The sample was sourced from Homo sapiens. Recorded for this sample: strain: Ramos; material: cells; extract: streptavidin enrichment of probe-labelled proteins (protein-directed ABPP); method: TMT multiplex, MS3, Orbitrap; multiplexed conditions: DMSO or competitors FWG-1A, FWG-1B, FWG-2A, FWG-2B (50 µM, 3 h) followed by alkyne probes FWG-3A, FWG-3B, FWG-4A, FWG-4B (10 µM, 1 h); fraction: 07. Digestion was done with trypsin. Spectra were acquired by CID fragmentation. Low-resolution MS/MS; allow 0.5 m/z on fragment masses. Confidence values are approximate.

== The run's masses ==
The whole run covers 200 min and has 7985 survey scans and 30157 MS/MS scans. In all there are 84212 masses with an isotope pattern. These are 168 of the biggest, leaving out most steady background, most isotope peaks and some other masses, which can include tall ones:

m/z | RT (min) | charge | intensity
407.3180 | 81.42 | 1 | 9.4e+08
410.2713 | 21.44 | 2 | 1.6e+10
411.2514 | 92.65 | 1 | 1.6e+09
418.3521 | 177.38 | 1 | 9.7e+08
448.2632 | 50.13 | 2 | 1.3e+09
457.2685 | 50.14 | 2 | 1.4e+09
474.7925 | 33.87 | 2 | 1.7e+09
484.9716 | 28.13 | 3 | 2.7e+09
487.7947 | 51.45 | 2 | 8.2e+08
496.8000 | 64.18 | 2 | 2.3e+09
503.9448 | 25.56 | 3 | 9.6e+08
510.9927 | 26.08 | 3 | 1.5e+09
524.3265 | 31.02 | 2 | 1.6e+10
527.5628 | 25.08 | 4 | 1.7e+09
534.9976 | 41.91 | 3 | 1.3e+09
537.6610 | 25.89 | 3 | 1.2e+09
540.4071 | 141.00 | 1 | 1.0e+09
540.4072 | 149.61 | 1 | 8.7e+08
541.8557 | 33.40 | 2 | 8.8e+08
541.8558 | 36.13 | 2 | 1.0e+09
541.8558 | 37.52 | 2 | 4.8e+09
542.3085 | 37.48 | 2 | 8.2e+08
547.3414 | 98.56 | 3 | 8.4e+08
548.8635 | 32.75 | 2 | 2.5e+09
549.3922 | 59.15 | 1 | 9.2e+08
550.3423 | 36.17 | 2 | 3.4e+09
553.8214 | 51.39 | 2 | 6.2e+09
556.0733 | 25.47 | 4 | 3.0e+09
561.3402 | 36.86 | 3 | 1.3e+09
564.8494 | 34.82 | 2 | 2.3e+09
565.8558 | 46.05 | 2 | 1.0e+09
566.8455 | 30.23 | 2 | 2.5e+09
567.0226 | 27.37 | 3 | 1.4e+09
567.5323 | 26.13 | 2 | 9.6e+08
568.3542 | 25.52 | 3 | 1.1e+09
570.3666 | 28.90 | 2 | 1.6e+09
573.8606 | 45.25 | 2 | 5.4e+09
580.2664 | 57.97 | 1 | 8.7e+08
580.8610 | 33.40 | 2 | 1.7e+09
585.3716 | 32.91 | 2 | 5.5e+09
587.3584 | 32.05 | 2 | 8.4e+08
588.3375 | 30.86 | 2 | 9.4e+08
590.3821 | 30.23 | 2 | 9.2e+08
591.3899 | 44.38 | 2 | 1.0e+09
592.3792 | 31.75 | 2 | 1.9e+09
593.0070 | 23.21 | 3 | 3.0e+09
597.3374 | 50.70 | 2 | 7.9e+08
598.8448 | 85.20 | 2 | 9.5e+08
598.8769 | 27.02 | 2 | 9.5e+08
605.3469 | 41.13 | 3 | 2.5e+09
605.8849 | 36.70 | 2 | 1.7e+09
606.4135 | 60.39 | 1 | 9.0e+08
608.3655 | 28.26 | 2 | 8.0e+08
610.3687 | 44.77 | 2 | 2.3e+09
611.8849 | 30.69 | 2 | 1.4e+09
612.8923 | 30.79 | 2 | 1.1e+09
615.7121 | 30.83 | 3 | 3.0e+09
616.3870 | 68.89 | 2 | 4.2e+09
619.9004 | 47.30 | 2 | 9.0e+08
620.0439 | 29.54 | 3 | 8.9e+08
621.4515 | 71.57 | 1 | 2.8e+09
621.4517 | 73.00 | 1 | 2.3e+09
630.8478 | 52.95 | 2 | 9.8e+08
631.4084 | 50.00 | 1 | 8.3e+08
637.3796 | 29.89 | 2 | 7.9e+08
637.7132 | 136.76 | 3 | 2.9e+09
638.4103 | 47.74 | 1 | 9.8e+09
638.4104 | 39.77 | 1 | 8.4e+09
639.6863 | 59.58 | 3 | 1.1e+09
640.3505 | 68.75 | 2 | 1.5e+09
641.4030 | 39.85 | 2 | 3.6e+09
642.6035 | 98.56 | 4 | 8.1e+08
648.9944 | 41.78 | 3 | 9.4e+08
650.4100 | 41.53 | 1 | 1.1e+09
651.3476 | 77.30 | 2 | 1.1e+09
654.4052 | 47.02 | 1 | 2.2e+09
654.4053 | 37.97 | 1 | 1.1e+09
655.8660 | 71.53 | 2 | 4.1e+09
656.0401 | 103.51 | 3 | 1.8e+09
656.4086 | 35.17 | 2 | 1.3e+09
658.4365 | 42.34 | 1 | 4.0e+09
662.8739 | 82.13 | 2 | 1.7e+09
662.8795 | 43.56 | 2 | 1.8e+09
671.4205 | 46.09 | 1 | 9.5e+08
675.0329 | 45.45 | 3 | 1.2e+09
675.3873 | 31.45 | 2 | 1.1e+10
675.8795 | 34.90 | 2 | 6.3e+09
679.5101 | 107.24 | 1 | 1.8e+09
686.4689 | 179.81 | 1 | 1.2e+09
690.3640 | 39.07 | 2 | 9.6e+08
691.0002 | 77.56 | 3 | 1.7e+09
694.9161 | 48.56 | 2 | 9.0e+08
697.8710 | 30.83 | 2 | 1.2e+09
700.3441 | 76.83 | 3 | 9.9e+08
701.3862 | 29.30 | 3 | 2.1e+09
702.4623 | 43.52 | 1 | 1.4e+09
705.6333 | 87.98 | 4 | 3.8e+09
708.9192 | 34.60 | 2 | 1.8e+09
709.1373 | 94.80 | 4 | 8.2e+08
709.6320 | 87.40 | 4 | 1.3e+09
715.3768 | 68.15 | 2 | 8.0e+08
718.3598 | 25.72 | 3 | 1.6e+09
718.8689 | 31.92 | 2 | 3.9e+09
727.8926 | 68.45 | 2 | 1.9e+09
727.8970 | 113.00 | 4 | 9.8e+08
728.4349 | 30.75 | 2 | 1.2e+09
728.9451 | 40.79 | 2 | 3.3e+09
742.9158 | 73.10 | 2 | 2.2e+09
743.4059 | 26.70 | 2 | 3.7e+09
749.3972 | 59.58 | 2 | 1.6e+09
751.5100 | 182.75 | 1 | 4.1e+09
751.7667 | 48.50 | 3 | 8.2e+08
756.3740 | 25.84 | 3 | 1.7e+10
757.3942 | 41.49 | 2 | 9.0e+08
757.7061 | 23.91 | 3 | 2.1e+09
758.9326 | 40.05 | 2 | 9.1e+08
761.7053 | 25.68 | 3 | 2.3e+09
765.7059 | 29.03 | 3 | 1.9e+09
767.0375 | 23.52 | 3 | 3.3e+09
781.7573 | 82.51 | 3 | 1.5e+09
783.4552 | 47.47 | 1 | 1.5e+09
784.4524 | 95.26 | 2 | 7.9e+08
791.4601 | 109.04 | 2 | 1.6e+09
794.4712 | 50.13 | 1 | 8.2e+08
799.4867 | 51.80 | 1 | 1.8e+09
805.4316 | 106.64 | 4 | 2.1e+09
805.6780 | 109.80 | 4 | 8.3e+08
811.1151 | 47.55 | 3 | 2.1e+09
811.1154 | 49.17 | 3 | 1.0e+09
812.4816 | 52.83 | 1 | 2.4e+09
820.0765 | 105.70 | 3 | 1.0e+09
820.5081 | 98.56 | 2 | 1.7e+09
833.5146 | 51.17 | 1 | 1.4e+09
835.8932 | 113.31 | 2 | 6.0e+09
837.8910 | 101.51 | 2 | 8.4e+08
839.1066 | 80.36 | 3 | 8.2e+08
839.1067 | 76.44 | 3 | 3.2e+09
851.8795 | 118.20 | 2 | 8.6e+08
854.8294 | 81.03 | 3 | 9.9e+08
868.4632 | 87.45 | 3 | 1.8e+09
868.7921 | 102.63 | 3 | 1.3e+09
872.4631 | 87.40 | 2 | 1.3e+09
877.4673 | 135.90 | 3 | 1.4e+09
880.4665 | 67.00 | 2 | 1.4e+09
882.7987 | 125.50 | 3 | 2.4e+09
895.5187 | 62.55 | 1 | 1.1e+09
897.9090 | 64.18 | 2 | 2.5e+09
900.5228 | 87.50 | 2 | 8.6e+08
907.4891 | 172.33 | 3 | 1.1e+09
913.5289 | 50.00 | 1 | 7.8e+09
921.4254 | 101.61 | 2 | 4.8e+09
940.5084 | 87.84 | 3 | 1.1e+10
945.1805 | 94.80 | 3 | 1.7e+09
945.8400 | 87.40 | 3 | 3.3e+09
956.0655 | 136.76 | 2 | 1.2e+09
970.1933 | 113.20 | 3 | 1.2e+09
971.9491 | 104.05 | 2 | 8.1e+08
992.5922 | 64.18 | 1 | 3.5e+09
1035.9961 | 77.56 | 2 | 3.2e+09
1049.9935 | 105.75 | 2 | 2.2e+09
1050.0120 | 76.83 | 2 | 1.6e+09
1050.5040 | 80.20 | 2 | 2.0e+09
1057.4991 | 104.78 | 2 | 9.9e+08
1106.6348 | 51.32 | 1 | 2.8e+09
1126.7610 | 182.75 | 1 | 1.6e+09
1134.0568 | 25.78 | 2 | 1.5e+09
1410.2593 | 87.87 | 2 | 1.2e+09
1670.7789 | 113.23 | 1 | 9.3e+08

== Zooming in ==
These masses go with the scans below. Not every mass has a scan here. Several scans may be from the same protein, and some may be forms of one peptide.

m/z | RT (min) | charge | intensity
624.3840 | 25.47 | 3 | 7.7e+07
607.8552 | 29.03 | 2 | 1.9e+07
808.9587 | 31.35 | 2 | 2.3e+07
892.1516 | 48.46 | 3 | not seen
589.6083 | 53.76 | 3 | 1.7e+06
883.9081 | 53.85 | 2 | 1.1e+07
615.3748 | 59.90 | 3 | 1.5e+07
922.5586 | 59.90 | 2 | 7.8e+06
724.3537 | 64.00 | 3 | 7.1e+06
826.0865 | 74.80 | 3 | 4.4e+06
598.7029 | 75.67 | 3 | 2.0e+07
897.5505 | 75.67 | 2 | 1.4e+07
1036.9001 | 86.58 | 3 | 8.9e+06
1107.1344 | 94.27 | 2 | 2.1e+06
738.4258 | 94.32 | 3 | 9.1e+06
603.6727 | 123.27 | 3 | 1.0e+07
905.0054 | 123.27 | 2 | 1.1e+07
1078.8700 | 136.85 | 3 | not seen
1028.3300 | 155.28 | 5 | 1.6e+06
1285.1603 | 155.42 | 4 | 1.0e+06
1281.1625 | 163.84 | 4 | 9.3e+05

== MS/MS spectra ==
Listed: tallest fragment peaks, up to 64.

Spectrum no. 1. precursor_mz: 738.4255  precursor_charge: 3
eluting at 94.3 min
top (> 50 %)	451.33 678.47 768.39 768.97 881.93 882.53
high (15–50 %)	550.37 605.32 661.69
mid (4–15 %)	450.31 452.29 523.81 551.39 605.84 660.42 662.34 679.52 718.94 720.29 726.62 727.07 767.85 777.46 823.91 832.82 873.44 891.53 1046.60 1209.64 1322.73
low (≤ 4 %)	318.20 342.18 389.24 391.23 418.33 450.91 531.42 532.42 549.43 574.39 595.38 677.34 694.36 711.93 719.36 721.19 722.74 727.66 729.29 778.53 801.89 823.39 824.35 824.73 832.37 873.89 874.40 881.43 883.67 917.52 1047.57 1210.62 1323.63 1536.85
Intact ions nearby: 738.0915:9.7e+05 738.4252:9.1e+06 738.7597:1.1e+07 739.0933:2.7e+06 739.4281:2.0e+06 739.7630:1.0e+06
Fragment assignments: 451.33 = y1 +K(tmtpro); 550.37 = y2 +V; 678.47 = y3 +Q; 891.53 = y5 +NV; 418.33 = b1 +(tmtpro)-L; 531.42 = b2 +I; 917.52 = b5 +EQE; 1046.60 = b6 +E; 523.81 = b6 2+; 1209.64 = b7 +Y; 605.32 = b7 2+; 1322.73 = b8 +L; 661.69 = b8 2+; 718.94 = b9 2+ +N; 768.39 = b10 2+ +V; 832.37 = b11 2+ +Q; 881.93 = b12 2+ +V; 452.29 = y1 iso1; 551.39 = y2 iso1; 679.52 = y3 iso1; 1047.57 = b6 iso1; 1210.62 = b7 iso1; 1323.63 = b8 iso1
Match: (tmtpro)-LIEQEEYLNVQVK(tmtpro)
Confidence in the match: confident
From: Structural maintenance of chromosomes protein 4 (SMC4, Q9NTJ3)

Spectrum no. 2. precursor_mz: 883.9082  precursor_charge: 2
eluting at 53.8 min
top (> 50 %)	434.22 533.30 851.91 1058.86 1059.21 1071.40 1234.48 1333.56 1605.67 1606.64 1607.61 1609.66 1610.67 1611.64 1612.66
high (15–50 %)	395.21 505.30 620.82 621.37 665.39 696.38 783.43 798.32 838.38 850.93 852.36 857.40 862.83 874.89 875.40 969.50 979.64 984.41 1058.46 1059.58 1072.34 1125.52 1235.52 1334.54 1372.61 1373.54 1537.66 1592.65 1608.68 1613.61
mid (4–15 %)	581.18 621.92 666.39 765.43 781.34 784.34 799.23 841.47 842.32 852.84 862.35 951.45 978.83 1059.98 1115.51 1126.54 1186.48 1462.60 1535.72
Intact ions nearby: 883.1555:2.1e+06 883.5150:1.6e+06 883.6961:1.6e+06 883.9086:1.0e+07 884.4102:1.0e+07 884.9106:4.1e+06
Fragment assignments: 395.21 = y3 +YGR; 581.18 = y5 +GE; 798.32 = y7 +GC(cam); 984.41 = y8 +W; 1071.40 = y9 +S; 1234.48 = y10 +Y; 1333.56 = y11 +V; 434.22 = b1 +(tmtpro)-E; 533.30 = b2 +V; 696.38 = b3 +Y; 783.43 = b4 +S; 969.50 = b5 +W; 1186.48 = b7 +GC(cam); 1372.61 = b9 +GE; 1535.72 = b10 +Y; 1592.65 = b11 +G; 781.34 = y7-NH3; 765.43 = b4-H2O; 951.45 = b5-H2O; 505.30 = a2; 874.89 = parent-H2O 2+; 784.34 = b4 iso1; 799.23 = y7 iso1; 1072.34 = y9 iso1; 1235.52 = y10 iso1; 1334.54 = y11 iso1; 1373.54 = b9 iso1
Match: (tmtpro)-EVYSWGC(cam)GEYGR
Confidence in the match: confident
From: Serine/threonine-protein kinase Nek9 (NEK9, Q8TD19)

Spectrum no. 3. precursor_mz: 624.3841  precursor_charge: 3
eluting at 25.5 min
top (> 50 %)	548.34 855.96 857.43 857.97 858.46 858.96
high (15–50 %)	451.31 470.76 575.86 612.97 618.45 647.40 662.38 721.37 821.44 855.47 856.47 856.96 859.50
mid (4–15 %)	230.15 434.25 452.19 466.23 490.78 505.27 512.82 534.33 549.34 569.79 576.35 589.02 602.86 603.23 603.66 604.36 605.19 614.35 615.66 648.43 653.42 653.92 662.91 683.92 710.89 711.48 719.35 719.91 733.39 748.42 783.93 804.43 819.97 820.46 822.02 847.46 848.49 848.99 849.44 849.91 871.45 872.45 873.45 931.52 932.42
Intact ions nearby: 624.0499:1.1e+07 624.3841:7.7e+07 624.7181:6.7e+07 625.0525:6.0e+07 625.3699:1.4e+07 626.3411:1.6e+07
Fragment assignments: 451.31 = y1 +K(tmtpro); 548.34 = y2 +P; 534.33 = y4 2+ +SK(tmtpro); 569.79 = y5 2+ +A; 683.92 = y7 2+ +VE; 719.35 = y8 2+ +A; 505.27 = b2 +(tmtpro)-EA; 604.36 = b3 +V; 733.39 = b4 +E; 804.43 = b5 +A; 662.38 = b7 2+ +SK(tmtpro); 576.35 = a3; 618.45 = parent-H2O 3+; 452.19 = y1 iso1; 549.34 = y2 iso1; 605.19 = b3 iso1
Match: (tmtpro)-EAVEASK(tmtpro)PK(tmtpro)
Confidence in the match: confident
From: U3 small nucleolar RNA-associated protein 14 homolog A (UTP14A, Q9BVJ6) (or a close relative)

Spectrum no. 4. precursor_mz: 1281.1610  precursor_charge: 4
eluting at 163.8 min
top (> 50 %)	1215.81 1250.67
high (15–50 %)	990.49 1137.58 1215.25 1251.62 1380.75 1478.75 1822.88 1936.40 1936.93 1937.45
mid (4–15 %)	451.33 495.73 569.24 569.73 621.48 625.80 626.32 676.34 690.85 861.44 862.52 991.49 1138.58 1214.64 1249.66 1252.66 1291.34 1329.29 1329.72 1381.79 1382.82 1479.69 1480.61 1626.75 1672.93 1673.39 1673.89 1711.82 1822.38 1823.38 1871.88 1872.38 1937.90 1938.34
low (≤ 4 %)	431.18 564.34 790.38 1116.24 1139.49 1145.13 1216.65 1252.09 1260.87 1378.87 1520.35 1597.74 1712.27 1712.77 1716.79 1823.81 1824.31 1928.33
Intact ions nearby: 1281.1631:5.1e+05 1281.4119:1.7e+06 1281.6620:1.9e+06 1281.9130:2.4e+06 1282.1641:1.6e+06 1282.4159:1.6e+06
Fragment assignments: 451.33 = y1 +K(tmtpro); 564.34 = y2 +L; 621.48 = y3 +G; 1380.75 = y9; 690.85 = y9 2+; 1673.39 = y25 2+; 1822.88 = y28 2+ +PDS; 1215.25 = y28 3+; 1936.93 = y30 2+ +PM; 676.34 = b3 +(tmtpro)-ELE; 790.38 = b4 +N; 861.44 = b5 +A; 990.49 = b6 +E; 1137.58 = b7 +F; 1250.67 = b8 +I; 625.80 = b8 2+; 1478.75 = b10 +PM; 1871.88 = b29 2+; 1329.72 = b9-H2O; 1673.89 = b12-NH3; 1138.58 = b7 iso1; 1251.62 = b8 iso1; 1381.79 = y9 iso1; 1479.69 = b10 iso1
Match: (tmtpro)-ELENAEFIPMPDSPSPLSAAFSESEK(tmtpro)DTLPYEELQGLK(tmtpro)
Confidence in the match: fairly confident
From: Serine/threonine-protein kinase Nek9 (NEK9, Q8TD19)

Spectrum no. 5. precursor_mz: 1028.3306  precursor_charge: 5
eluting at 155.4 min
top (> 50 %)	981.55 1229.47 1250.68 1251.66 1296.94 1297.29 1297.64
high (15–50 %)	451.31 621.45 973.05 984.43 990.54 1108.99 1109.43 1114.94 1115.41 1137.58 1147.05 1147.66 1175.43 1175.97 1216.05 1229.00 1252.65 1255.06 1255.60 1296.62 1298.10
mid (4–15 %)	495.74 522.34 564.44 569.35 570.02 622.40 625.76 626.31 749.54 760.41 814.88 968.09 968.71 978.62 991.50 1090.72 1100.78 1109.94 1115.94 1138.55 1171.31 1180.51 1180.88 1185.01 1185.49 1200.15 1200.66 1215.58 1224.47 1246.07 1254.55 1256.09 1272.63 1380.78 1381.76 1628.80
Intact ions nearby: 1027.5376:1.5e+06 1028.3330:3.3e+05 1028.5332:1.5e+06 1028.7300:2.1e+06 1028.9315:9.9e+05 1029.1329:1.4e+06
Relative to scan 4, this peptide measures about 16.00 Da heavier. The peaks in common include that scan's b6, b7, b8, y1, y2, y3, y9 and y28 3+.
Fragment assignments: 451.31 = y1 +K(tmtpro); 564.44 = y2 +L; 621.45 = y3 +G; 749.54 = y4 +Q; 1380.78 = y9; 984.43 = y21 3+; 1215.58 = y28 3+; 1296.94 = y30 3+ +PM(ox); 990.54 = b6; 1137.58 = b7 +F; 569.35 = b7 2+; 1250.68 = b8 +I; 1200.15 = b20-H2O 2+; 622.40 = y3 iso1; 1138.55 = b7 iso1; 1251.66 = b8 iso1
Match: (tmtpro)-ELENAEFIPM(ox)PDSPSPLSAAFSESEK(tmtpro)DTLPYEELQGLK(tmtpro)
Confidence in the match: fairly confident
From: Serine/threonine-protein kinase Nek9 (NEK9, Q8TD19)

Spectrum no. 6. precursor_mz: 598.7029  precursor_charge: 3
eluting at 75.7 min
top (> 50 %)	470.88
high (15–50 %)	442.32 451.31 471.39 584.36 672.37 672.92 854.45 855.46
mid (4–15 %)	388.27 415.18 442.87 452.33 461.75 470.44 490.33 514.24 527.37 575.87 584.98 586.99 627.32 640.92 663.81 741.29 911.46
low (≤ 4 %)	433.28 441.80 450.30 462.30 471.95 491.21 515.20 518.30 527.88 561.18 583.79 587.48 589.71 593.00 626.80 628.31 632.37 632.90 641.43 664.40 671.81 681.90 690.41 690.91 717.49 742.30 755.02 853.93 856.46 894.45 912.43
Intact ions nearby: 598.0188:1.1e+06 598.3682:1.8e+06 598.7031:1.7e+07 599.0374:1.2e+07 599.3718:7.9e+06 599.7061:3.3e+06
Fragment assignments: 451.31 = y1 +K(tmtpro); 442.32 = y2 2+ +K(tmtpro); 470.88 = y3 2+ +G; 584.36 = y5 2+ +NI; 640.92 = y6 2+ +L; 690.41 = y7 2+ +V; 415.18 = b4; 514.24 = b5 +V; 627.32 = b6 +L; 741.29 = b7 +N; 854.45 = b8 +I; 911.46 = b9 +G; 672.37 = b10 2+ +K(tmtpro); 433.28 = y1-H2O; 527.37 = y4 2+ or y9 3+; 452.33 = y1 iso1; 515.20 = b5 iso1; 628.31 = b6 iso1; 742.30 = b7 iso1; 855.46 = b8 iso1; 912.43 = b9 iso1
Match: (ac)-ATAEVLNIGK(tmtpro)K(tmtpro)
Confidence in the match: confident
From: Bifunctional phosphoribosylaminoimidazole carboxylase/phosphoribosylaminoimidazole succinocarboxamide synthetase (PAICS, P22234)

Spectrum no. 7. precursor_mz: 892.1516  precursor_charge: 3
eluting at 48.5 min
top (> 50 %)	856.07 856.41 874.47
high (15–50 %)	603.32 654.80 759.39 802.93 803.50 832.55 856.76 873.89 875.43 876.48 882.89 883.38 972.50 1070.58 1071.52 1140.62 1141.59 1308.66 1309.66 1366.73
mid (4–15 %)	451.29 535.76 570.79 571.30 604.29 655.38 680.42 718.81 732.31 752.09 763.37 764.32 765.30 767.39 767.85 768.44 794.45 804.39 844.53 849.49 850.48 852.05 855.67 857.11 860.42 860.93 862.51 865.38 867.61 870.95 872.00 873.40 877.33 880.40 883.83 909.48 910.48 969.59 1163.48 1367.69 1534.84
Fragment assignments: 804.39 = y8; 875.43 = y9 +A; 972.50 = y10 +P; 1140.62 = y12 +PA; 570.79 = y12 2+; 1308.66 = y14 +PA; 654.80 = y14 2+; 718.81 = y15 2+ +Q; 802.93 = y17 2+ +PA; 759.39 = b4; 856.41 = b5 +P; 969.59 = b6 +L; 535.76 = b7 2+ +T; 1366.73 = b10 +PAQ; 732.31 = b11 2+ +P; 1534.84 = b12 +A; 767.85 = b12 2+; 852.05 = b14 2+ +PA; 844.53 = y18-H2O 2+; 1070.58 = b7 or b19 2+; 876.48 = y9 iso1; 1141.59 = y12 iso1; 1309.66 = y14 iso1; 1367.69 = b10 iso1
Match: (tmtpro)-QQPTPLTPAQPAPAPAPATTTGTR
Confidence in the match: fairly confident
From: Calcineurin-binding protein cabin-1 (CABIN1, Q9Y6J0)

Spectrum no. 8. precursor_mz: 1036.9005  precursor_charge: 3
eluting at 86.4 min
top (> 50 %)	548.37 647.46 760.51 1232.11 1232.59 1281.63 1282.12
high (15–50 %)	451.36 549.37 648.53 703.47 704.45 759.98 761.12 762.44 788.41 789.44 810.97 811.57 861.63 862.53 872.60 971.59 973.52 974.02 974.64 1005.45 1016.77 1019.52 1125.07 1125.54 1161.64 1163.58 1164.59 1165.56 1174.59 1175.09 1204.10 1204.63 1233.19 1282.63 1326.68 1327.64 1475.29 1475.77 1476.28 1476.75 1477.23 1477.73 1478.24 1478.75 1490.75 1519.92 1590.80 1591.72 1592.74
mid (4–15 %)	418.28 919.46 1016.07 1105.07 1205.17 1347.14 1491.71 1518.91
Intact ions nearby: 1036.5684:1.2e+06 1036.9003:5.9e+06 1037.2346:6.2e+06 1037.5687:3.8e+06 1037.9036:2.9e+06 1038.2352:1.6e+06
Fragment assignments: 451.36 = y1 +K(tmtpro); 548.37 = y2 +P; 647.46 = y3 +V; 762.44 = y4 +D; 861.63 = y5 +V; 1518.91 = y8 +PQK(tmtpro); 759.98 = y8 2+; 810.97 = y9 2+ +T; 974.02 = y11 2+ +YY; 1204.10 = y15 2+; 418.28 = b1 +(tmtpro)-L; 703.47 = b4 +GLD; 919.46 = b6 +SE; 1163.58 = b8 +ED; 1326.68 = b9 +Y; 1590.80 = b11 +YT; 1125.07 = b14 2+ +PQK(tmtpro); 1174.59 = b15 2+ +V; 1232.11 = b16 2+ +D; 1281.63 = b17 2+ +V; 549.37 = y2 iso1; 648.53 = y3 iso1; 704.45 = b4 iso1; 1164.59 = b8 iso1
Match: (tmtpro)-LGLDSEEDYYTPQK(tmtpro)VDVPK(tmtpro)
Confidence in the match: confident
From: Serine/threonine-protein kinase Nek9 (NEK9, Q8TD19)

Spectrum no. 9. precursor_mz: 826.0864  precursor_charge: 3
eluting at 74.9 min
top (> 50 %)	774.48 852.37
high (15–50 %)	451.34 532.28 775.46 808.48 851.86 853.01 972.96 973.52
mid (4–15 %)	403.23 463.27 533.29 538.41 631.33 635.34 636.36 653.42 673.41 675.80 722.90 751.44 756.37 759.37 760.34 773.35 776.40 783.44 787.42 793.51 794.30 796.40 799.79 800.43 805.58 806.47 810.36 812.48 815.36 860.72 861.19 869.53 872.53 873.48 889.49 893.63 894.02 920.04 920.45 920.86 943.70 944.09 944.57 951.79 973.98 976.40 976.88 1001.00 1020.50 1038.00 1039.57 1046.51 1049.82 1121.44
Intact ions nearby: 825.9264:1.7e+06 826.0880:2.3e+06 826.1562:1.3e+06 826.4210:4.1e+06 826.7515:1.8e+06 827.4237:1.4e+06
Fragment assignments: 403.23 = y3 +VER; 532.28 = y4 +E; 631.33 = y5 +V; 759.37 = y6 +Q; 872.53 = y7 +L; 1046.51 = y9 +SS; 852.37 = y15 2+; 463.27 = b2 +(tmtpro)-GT; 673.41 = b4 +PL; 774.48 = b5 +T; 1039.57 = b8 +PPA; 972.96 = b16 2+; 533.29 = y4 iso1; 775.46 = b5 iso1; 873.48 = y7 iso1
Match: (tmtpro)-GTPLTPPAC(cam)AC(cam)SSLQVEVER
Confidence in the match: confident
From: Serine/threonine-protein kinase Nek9 (NEK9, Q8TD19)

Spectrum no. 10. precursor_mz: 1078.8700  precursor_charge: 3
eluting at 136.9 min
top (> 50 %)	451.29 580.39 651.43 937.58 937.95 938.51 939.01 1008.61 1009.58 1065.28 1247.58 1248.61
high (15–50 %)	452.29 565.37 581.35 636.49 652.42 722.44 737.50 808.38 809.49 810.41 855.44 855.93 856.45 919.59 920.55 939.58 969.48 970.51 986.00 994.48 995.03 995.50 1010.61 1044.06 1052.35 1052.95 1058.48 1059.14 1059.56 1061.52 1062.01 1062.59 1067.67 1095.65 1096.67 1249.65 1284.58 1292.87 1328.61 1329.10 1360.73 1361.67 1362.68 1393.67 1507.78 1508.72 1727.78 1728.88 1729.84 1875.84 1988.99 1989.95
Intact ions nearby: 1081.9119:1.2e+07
Fragment assignments: 451.29 = y1 +K(tmtpro); 580.39 = y2 +E; 651.43 = y3 +A; 722.44 = y4 +A; 809.49 = y5 +S; 969.48 = y6 +C(cam); 1247.58 = y8 +YD; 1360.73 = y9 +I; 1507.78 = y10 +F; 565.37 = b2 +(tmtpro)-FL; 636.49 = b3 +A; 737.50 = b4 +T; 937.58 = b6 +SI; 1008.61 = b7 +A; 1095.65 = b8 +S; 808.38 = b13 2+; 1727.78 = b14 +L; 937.95 = b15 2+ +F; 994.48 = b16 2+ +I; 1292.87 = b21 2+; 1328.61 = b22 2+ +A; 919.59 = b6-H2O; 920.55 = b6-NH3; 855.44 = b14-H2O 2+; 986.00 = b16-H2O 2+ or b16-NH3 2+; 581.35 = y2 iso1; 652.42 = y3 iso1; 810.41 = y5 iso1; 970.51 = y6 iso1; 1009.58 = b7 iso1; 1361.67 = y9 iso1
Match: (tmtpro)-FLATSIASSDDDSLFIYDC(cam)SAAEK(tmtpro)
Confidence in the match: confident
From: tRNA (guanine-N(7)-)-methyltransferase non-catalytic subunit WDR4 (WDR4, P57081)

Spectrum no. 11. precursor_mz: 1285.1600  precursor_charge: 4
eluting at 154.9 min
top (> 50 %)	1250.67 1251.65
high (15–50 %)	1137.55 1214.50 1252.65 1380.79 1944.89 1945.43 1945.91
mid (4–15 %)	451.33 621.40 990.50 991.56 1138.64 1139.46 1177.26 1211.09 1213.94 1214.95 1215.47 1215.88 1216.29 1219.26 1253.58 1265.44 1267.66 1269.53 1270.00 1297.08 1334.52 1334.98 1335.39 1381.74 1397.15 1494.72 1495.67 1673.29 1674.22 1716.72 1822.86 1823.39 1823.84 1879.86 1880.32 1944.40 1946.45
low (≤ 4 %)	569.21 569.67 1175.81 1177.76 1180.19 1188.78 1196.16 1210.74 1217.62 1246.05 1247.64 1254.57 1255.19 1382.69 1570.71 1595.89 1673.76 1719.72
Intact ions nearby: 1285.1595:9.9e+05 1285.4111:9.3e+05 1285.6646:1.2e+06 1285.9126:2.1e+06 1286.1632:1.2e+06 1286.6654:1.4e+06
The same neutral mass as scan 5, in a different charge state and at about the same time. The peaks in common include that scan's b6, b7, b8, y1, y3 and y9.
Fragment assignments: 451.33 = y1 +K(tmtpro); 621.40 = y3 +GL; 1380.79 = y9; 1944.89 = y30 2+; 1334.52 = y31 3+ +I; 990.50 = b6; 1137.55 = b7 +F; 1250.67 = b8 +I; 1494.72 = b10 +PM(ox); 1823.39 = b28 2+; 1138.64 = b7 iso1; 1251.65 = b8 iso1; 1381.74 = y9 iso1; 1495.67 = b10 iso1
Match: (tmtpro)-ELENAEFIPM(ox)PDSPSPLSAAFSESEK(tmtpro)DTLPYEELQGLK(tmtpro)
Confidence in the match: fairly confident
From: Serine/threonine-protein kinase Nek9 (NEK9, Q8TD19)

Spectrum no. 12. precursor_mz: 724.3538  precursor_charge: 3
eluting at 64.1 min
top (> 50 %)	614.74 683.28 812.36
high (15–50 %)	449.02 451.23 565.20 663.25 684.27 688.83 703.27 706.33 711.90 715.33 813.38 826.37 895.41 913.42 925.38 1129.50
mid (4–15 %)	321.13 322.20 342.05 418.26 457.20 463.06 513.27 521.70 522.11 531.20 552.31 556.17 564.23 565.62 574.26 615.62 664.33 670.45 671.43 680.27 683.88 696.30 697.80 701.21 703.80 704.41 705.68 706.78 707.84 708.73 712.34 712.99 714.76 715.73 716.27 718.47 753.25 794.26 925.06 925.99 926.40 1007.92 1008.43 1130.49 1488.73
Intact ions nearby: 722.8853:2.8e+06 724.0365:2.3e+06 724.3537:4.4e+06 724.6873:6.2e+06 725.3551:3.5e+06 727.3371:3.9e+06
Fragment assignments: 683.28 = y6; 812.36 = y7 +E; 925.38 = y8 +L; 463.06 = y8 2+; 556.17 = y10 2+ +SV; 564.23 = b3 +(tmtpro)-SGD; 663.25 = b4 +V; 826.37 = b5 +Y; 913.42 = b6 +S; 457.20 = b6 2+; 574.26 = b8 2+ +FS; 680.27 = b10 2+ +VL; 1488.73 = b11 +E; 794.26 = y7-H2O; 895.41 = b6-H2O; 1129.50 = b8-H2O; 565.20 = b8-H2O 2+; 614.74 = b9-H2O 2+; 342.05 = y6 2+ or y9 3+; 718.47 = parent-H2O 3+; 664.33 = b4 iso1; 813.38 = y7 iso1; 1130.49 = b8-H2O iso1
Match: (tmtpro)-SGDVYSFSVLEPHGC(cam)GR
Confidence in the match: confident
From: tRNA (guanine-N(7)-)-methyltransferase non-catalytic subunit WDR4 (WDR4, P57081)

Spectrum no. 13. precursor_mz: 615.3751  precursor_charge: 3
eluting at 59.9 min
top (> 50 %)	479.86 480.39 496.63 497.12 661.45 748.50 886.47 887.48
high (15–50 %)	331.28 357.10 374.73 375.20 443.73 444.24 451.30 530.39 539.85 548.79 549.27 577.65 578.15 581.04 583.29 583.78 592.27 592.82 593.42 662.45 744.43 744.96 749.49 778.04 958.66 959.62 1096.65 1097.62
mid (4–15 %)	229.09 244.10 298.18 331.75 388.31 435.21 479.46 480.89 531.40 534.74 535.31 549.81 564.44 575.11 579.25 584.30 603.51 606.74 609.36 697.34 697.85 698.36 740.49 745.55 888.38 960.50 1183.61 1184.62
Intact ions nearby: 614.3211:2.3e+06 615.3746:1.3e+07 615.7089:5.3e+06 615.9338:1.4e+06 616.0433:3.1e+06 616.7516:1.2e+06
Fragment assignments: 451.30 = y1 +K(tmtpro); 564.44 = y2 +L; 661.45 = y3 +P; 331.28 = y3 2+; 748.50 = y4 +S; 374.73 = y4 2+; 958.66 = y6 +PI; 479.86 = y6 2+; 744.96 = y8 2+ +PK(tmtpro); 496.63 = y8 3+; 577.65 = y10 3+ +DQ; 229.09 = b2 +(ac)-AD; 357.10 = b3 +Q; 886.47 = b5 +PK(tmtpro); 443.73 = b5 2+; 1096.65 = b7 +PI; 548.79 = b7 2+; 1183.61 = b8 +S; 592.27 = b8 2+; 697.34 = b10 2+ +PL; 539.85 = b7-H2O 2+; 583.29 = b8-H2O 2+; 609.36 = parent-H2O 3+; 662.45 = y3 iso1; 749.49 = y4 iso1; 887.48 = b5 iso1; 959.62 = y6 iso1
Match: (ac)-ADQPK(tmtpro)PISPLK(tmtpro)
Confidence in the match: confident
From: Mitochondrial carnitine/acylcarnitine carrier protein (SLC25A20, O43772)

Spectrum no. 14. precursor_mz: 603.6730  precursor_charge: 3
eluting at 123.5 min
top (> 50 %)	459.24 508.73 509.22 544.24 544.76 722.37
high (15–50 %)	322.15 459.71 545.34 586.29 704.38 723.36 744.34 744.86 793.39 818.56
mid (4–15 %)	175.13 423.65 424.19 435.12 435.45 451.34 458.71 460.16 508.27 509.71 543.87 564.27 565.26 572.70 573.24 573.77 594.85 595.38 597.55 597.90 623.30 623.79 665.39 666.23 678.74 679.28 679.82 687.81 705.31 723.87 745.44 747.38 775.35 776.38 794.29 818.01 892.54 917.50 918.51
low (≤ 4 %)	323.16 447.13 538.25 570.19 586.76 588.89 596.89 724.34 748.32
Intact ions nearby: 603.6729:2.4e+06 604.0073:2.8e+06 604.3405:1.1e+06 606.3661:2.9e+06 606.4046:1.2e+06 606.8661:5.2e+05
Fragment assignments: 175.13 = y1 +R; 322.15 = y2 +F; 435.12 = y3 +L; 564.27 = y4 +E; 665.39 = y5 +T; 722.37 = y6 +G; 793.39 = y7 +A; 892.54 = y8 +V; 747.38 = b4; 917.50 = b6 +VA; 509.22 = b7 2+ +V; 544.24 = b8 2+ +A; 572.70 = b9 2+ +G; 623.79 = b10 2+ +T; 687.81 = b11 2+ +E; 744.86 = b12 2+ +L; 818.01 = b13 2+ +F; 704.38 = y6-H2O; 565.26 = y4 iso1; 666.23 = y5 iso1; 705.31 = y6-H2O iso1; 723.36 = y6 iso1; 748.32 = b4 iso1; 794.29 = y7 iso1; 918.51 = b6 iso1
Match: (tmtpro)-EALEVAVAGTELFR
Confidence in the match: confident
From: U3 small nucleolar RNA-associated protein 6 homolog (UTP6, Q9NYH9)

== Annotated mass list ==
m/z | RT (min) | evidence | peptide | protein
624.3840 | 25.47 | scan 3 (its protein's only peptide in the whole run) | (tmtpro)-EAVEASK(tmtpro)PK(tmtpro) | UTP14A (or a close relative) (rests on one peptide)
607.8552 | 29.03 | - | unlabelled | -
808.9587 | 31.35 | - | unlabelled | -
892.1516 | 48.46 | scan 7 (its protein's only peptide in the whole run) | (tmtpro)-QQPTPLTPAQPAPAPAPATTTGTR | CABIN1 (rests on one peptide)
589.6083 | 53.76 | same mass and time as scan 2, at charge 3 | (tmtpro)-EVYSWGC(cam)GEYGR | NEK9
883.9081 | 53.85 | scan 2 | (tmtpro)-EVYSWGC(cam)GEYGR | NEK9
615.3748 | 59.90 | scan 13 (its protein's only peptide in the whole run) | (ac)-ADQPK(tmtpro)PISPLK(tmtpro) | SLC25A20 (rests on one peptide)
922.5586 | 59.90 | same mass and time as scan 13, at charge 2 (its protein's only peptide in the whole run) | (ac)-ADQPK(tmtpro)PISPLK(tmtpro) | SLC25A20 (rests on one peptide)
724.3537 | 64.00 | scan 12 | (tmtpro)-SGDVYSFSVLEPHGC(cam)GR | WDR4
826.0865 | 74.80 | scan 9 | (tmtpro)-GTPLTPPAC(cam)AC(cam)SSLQVEVER | NEK9
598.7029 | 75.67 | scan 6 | (ac)-ATAEVLNIGK(tmtpro)K(tmtpro) | PAICS
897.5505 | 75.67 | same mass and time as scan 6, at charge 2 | (ac)-ATAEVLNIGK(tmtpro)K(tmtpro) | PAICS
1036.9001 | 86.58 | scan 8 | (tmtpro)-LGLDSEEDYYTPQK(tmtpro)VDVPK(tmtpro) | NEK9
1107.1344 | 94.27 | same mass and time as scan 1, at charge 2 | (tmtpro)-LIEQEEYLNVQVK(tmtpro) | SMC4
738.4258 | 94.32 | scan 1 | (tmtpro)-LIEQEEYLNVQVK(tmtpro) | SMC4
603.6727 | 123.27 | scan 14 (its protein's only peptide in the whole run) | (tmtpro)-EALEVAVAGTELFR | UTP6 (rests on one peptide)
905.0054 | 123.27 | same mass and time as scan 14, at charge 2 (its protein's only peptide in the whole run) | (tmtpro)-EALEVAVAGTELFR | UTP6 (rests on one peptide)
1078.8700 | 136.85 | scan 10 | (tmtpro)-FLATSIASSDDDSLFIYDC(cam)SAAEK(tmtpro) | WDR4
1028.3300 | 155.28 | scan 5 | (tmtpro)-ELENAEFIPM(ox)PDSPSPLSAAFSESEK(tmtpro)DTLPYEELQGLK(tmtpro) | NEK9
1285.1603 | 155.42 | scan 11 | (tmtpro)-ELENAEFIPM(ox)PDSPSPLSAAFSESEK(tmtpro)DTLPYEELQGLK(tmtpro) | NEK9
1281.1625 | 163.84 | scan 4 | (tmtpro)-ELENAEFIPMPDSPSPLSAAFSESEK(tmtpro)DTLPYEELQGLK(tmtpro) | NEK9

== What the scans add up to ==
- Scans 2, 4, 5, 8, 9 and 11: 4 peptides of Serine/threonine-protein kinase Nek9 (NEK9, Q8TD19). These scans cover residues 500-530, 815-852 and 882-901 of its 979 residues.
- Scans 10 and 12: 2 peptides of tRNA (guanine-N(7)-)-methyltransferase non-catalytic subunit WDR4 (WDR4, P57081). These scans cover residues 22-45 and 123-139 of its 412 residues.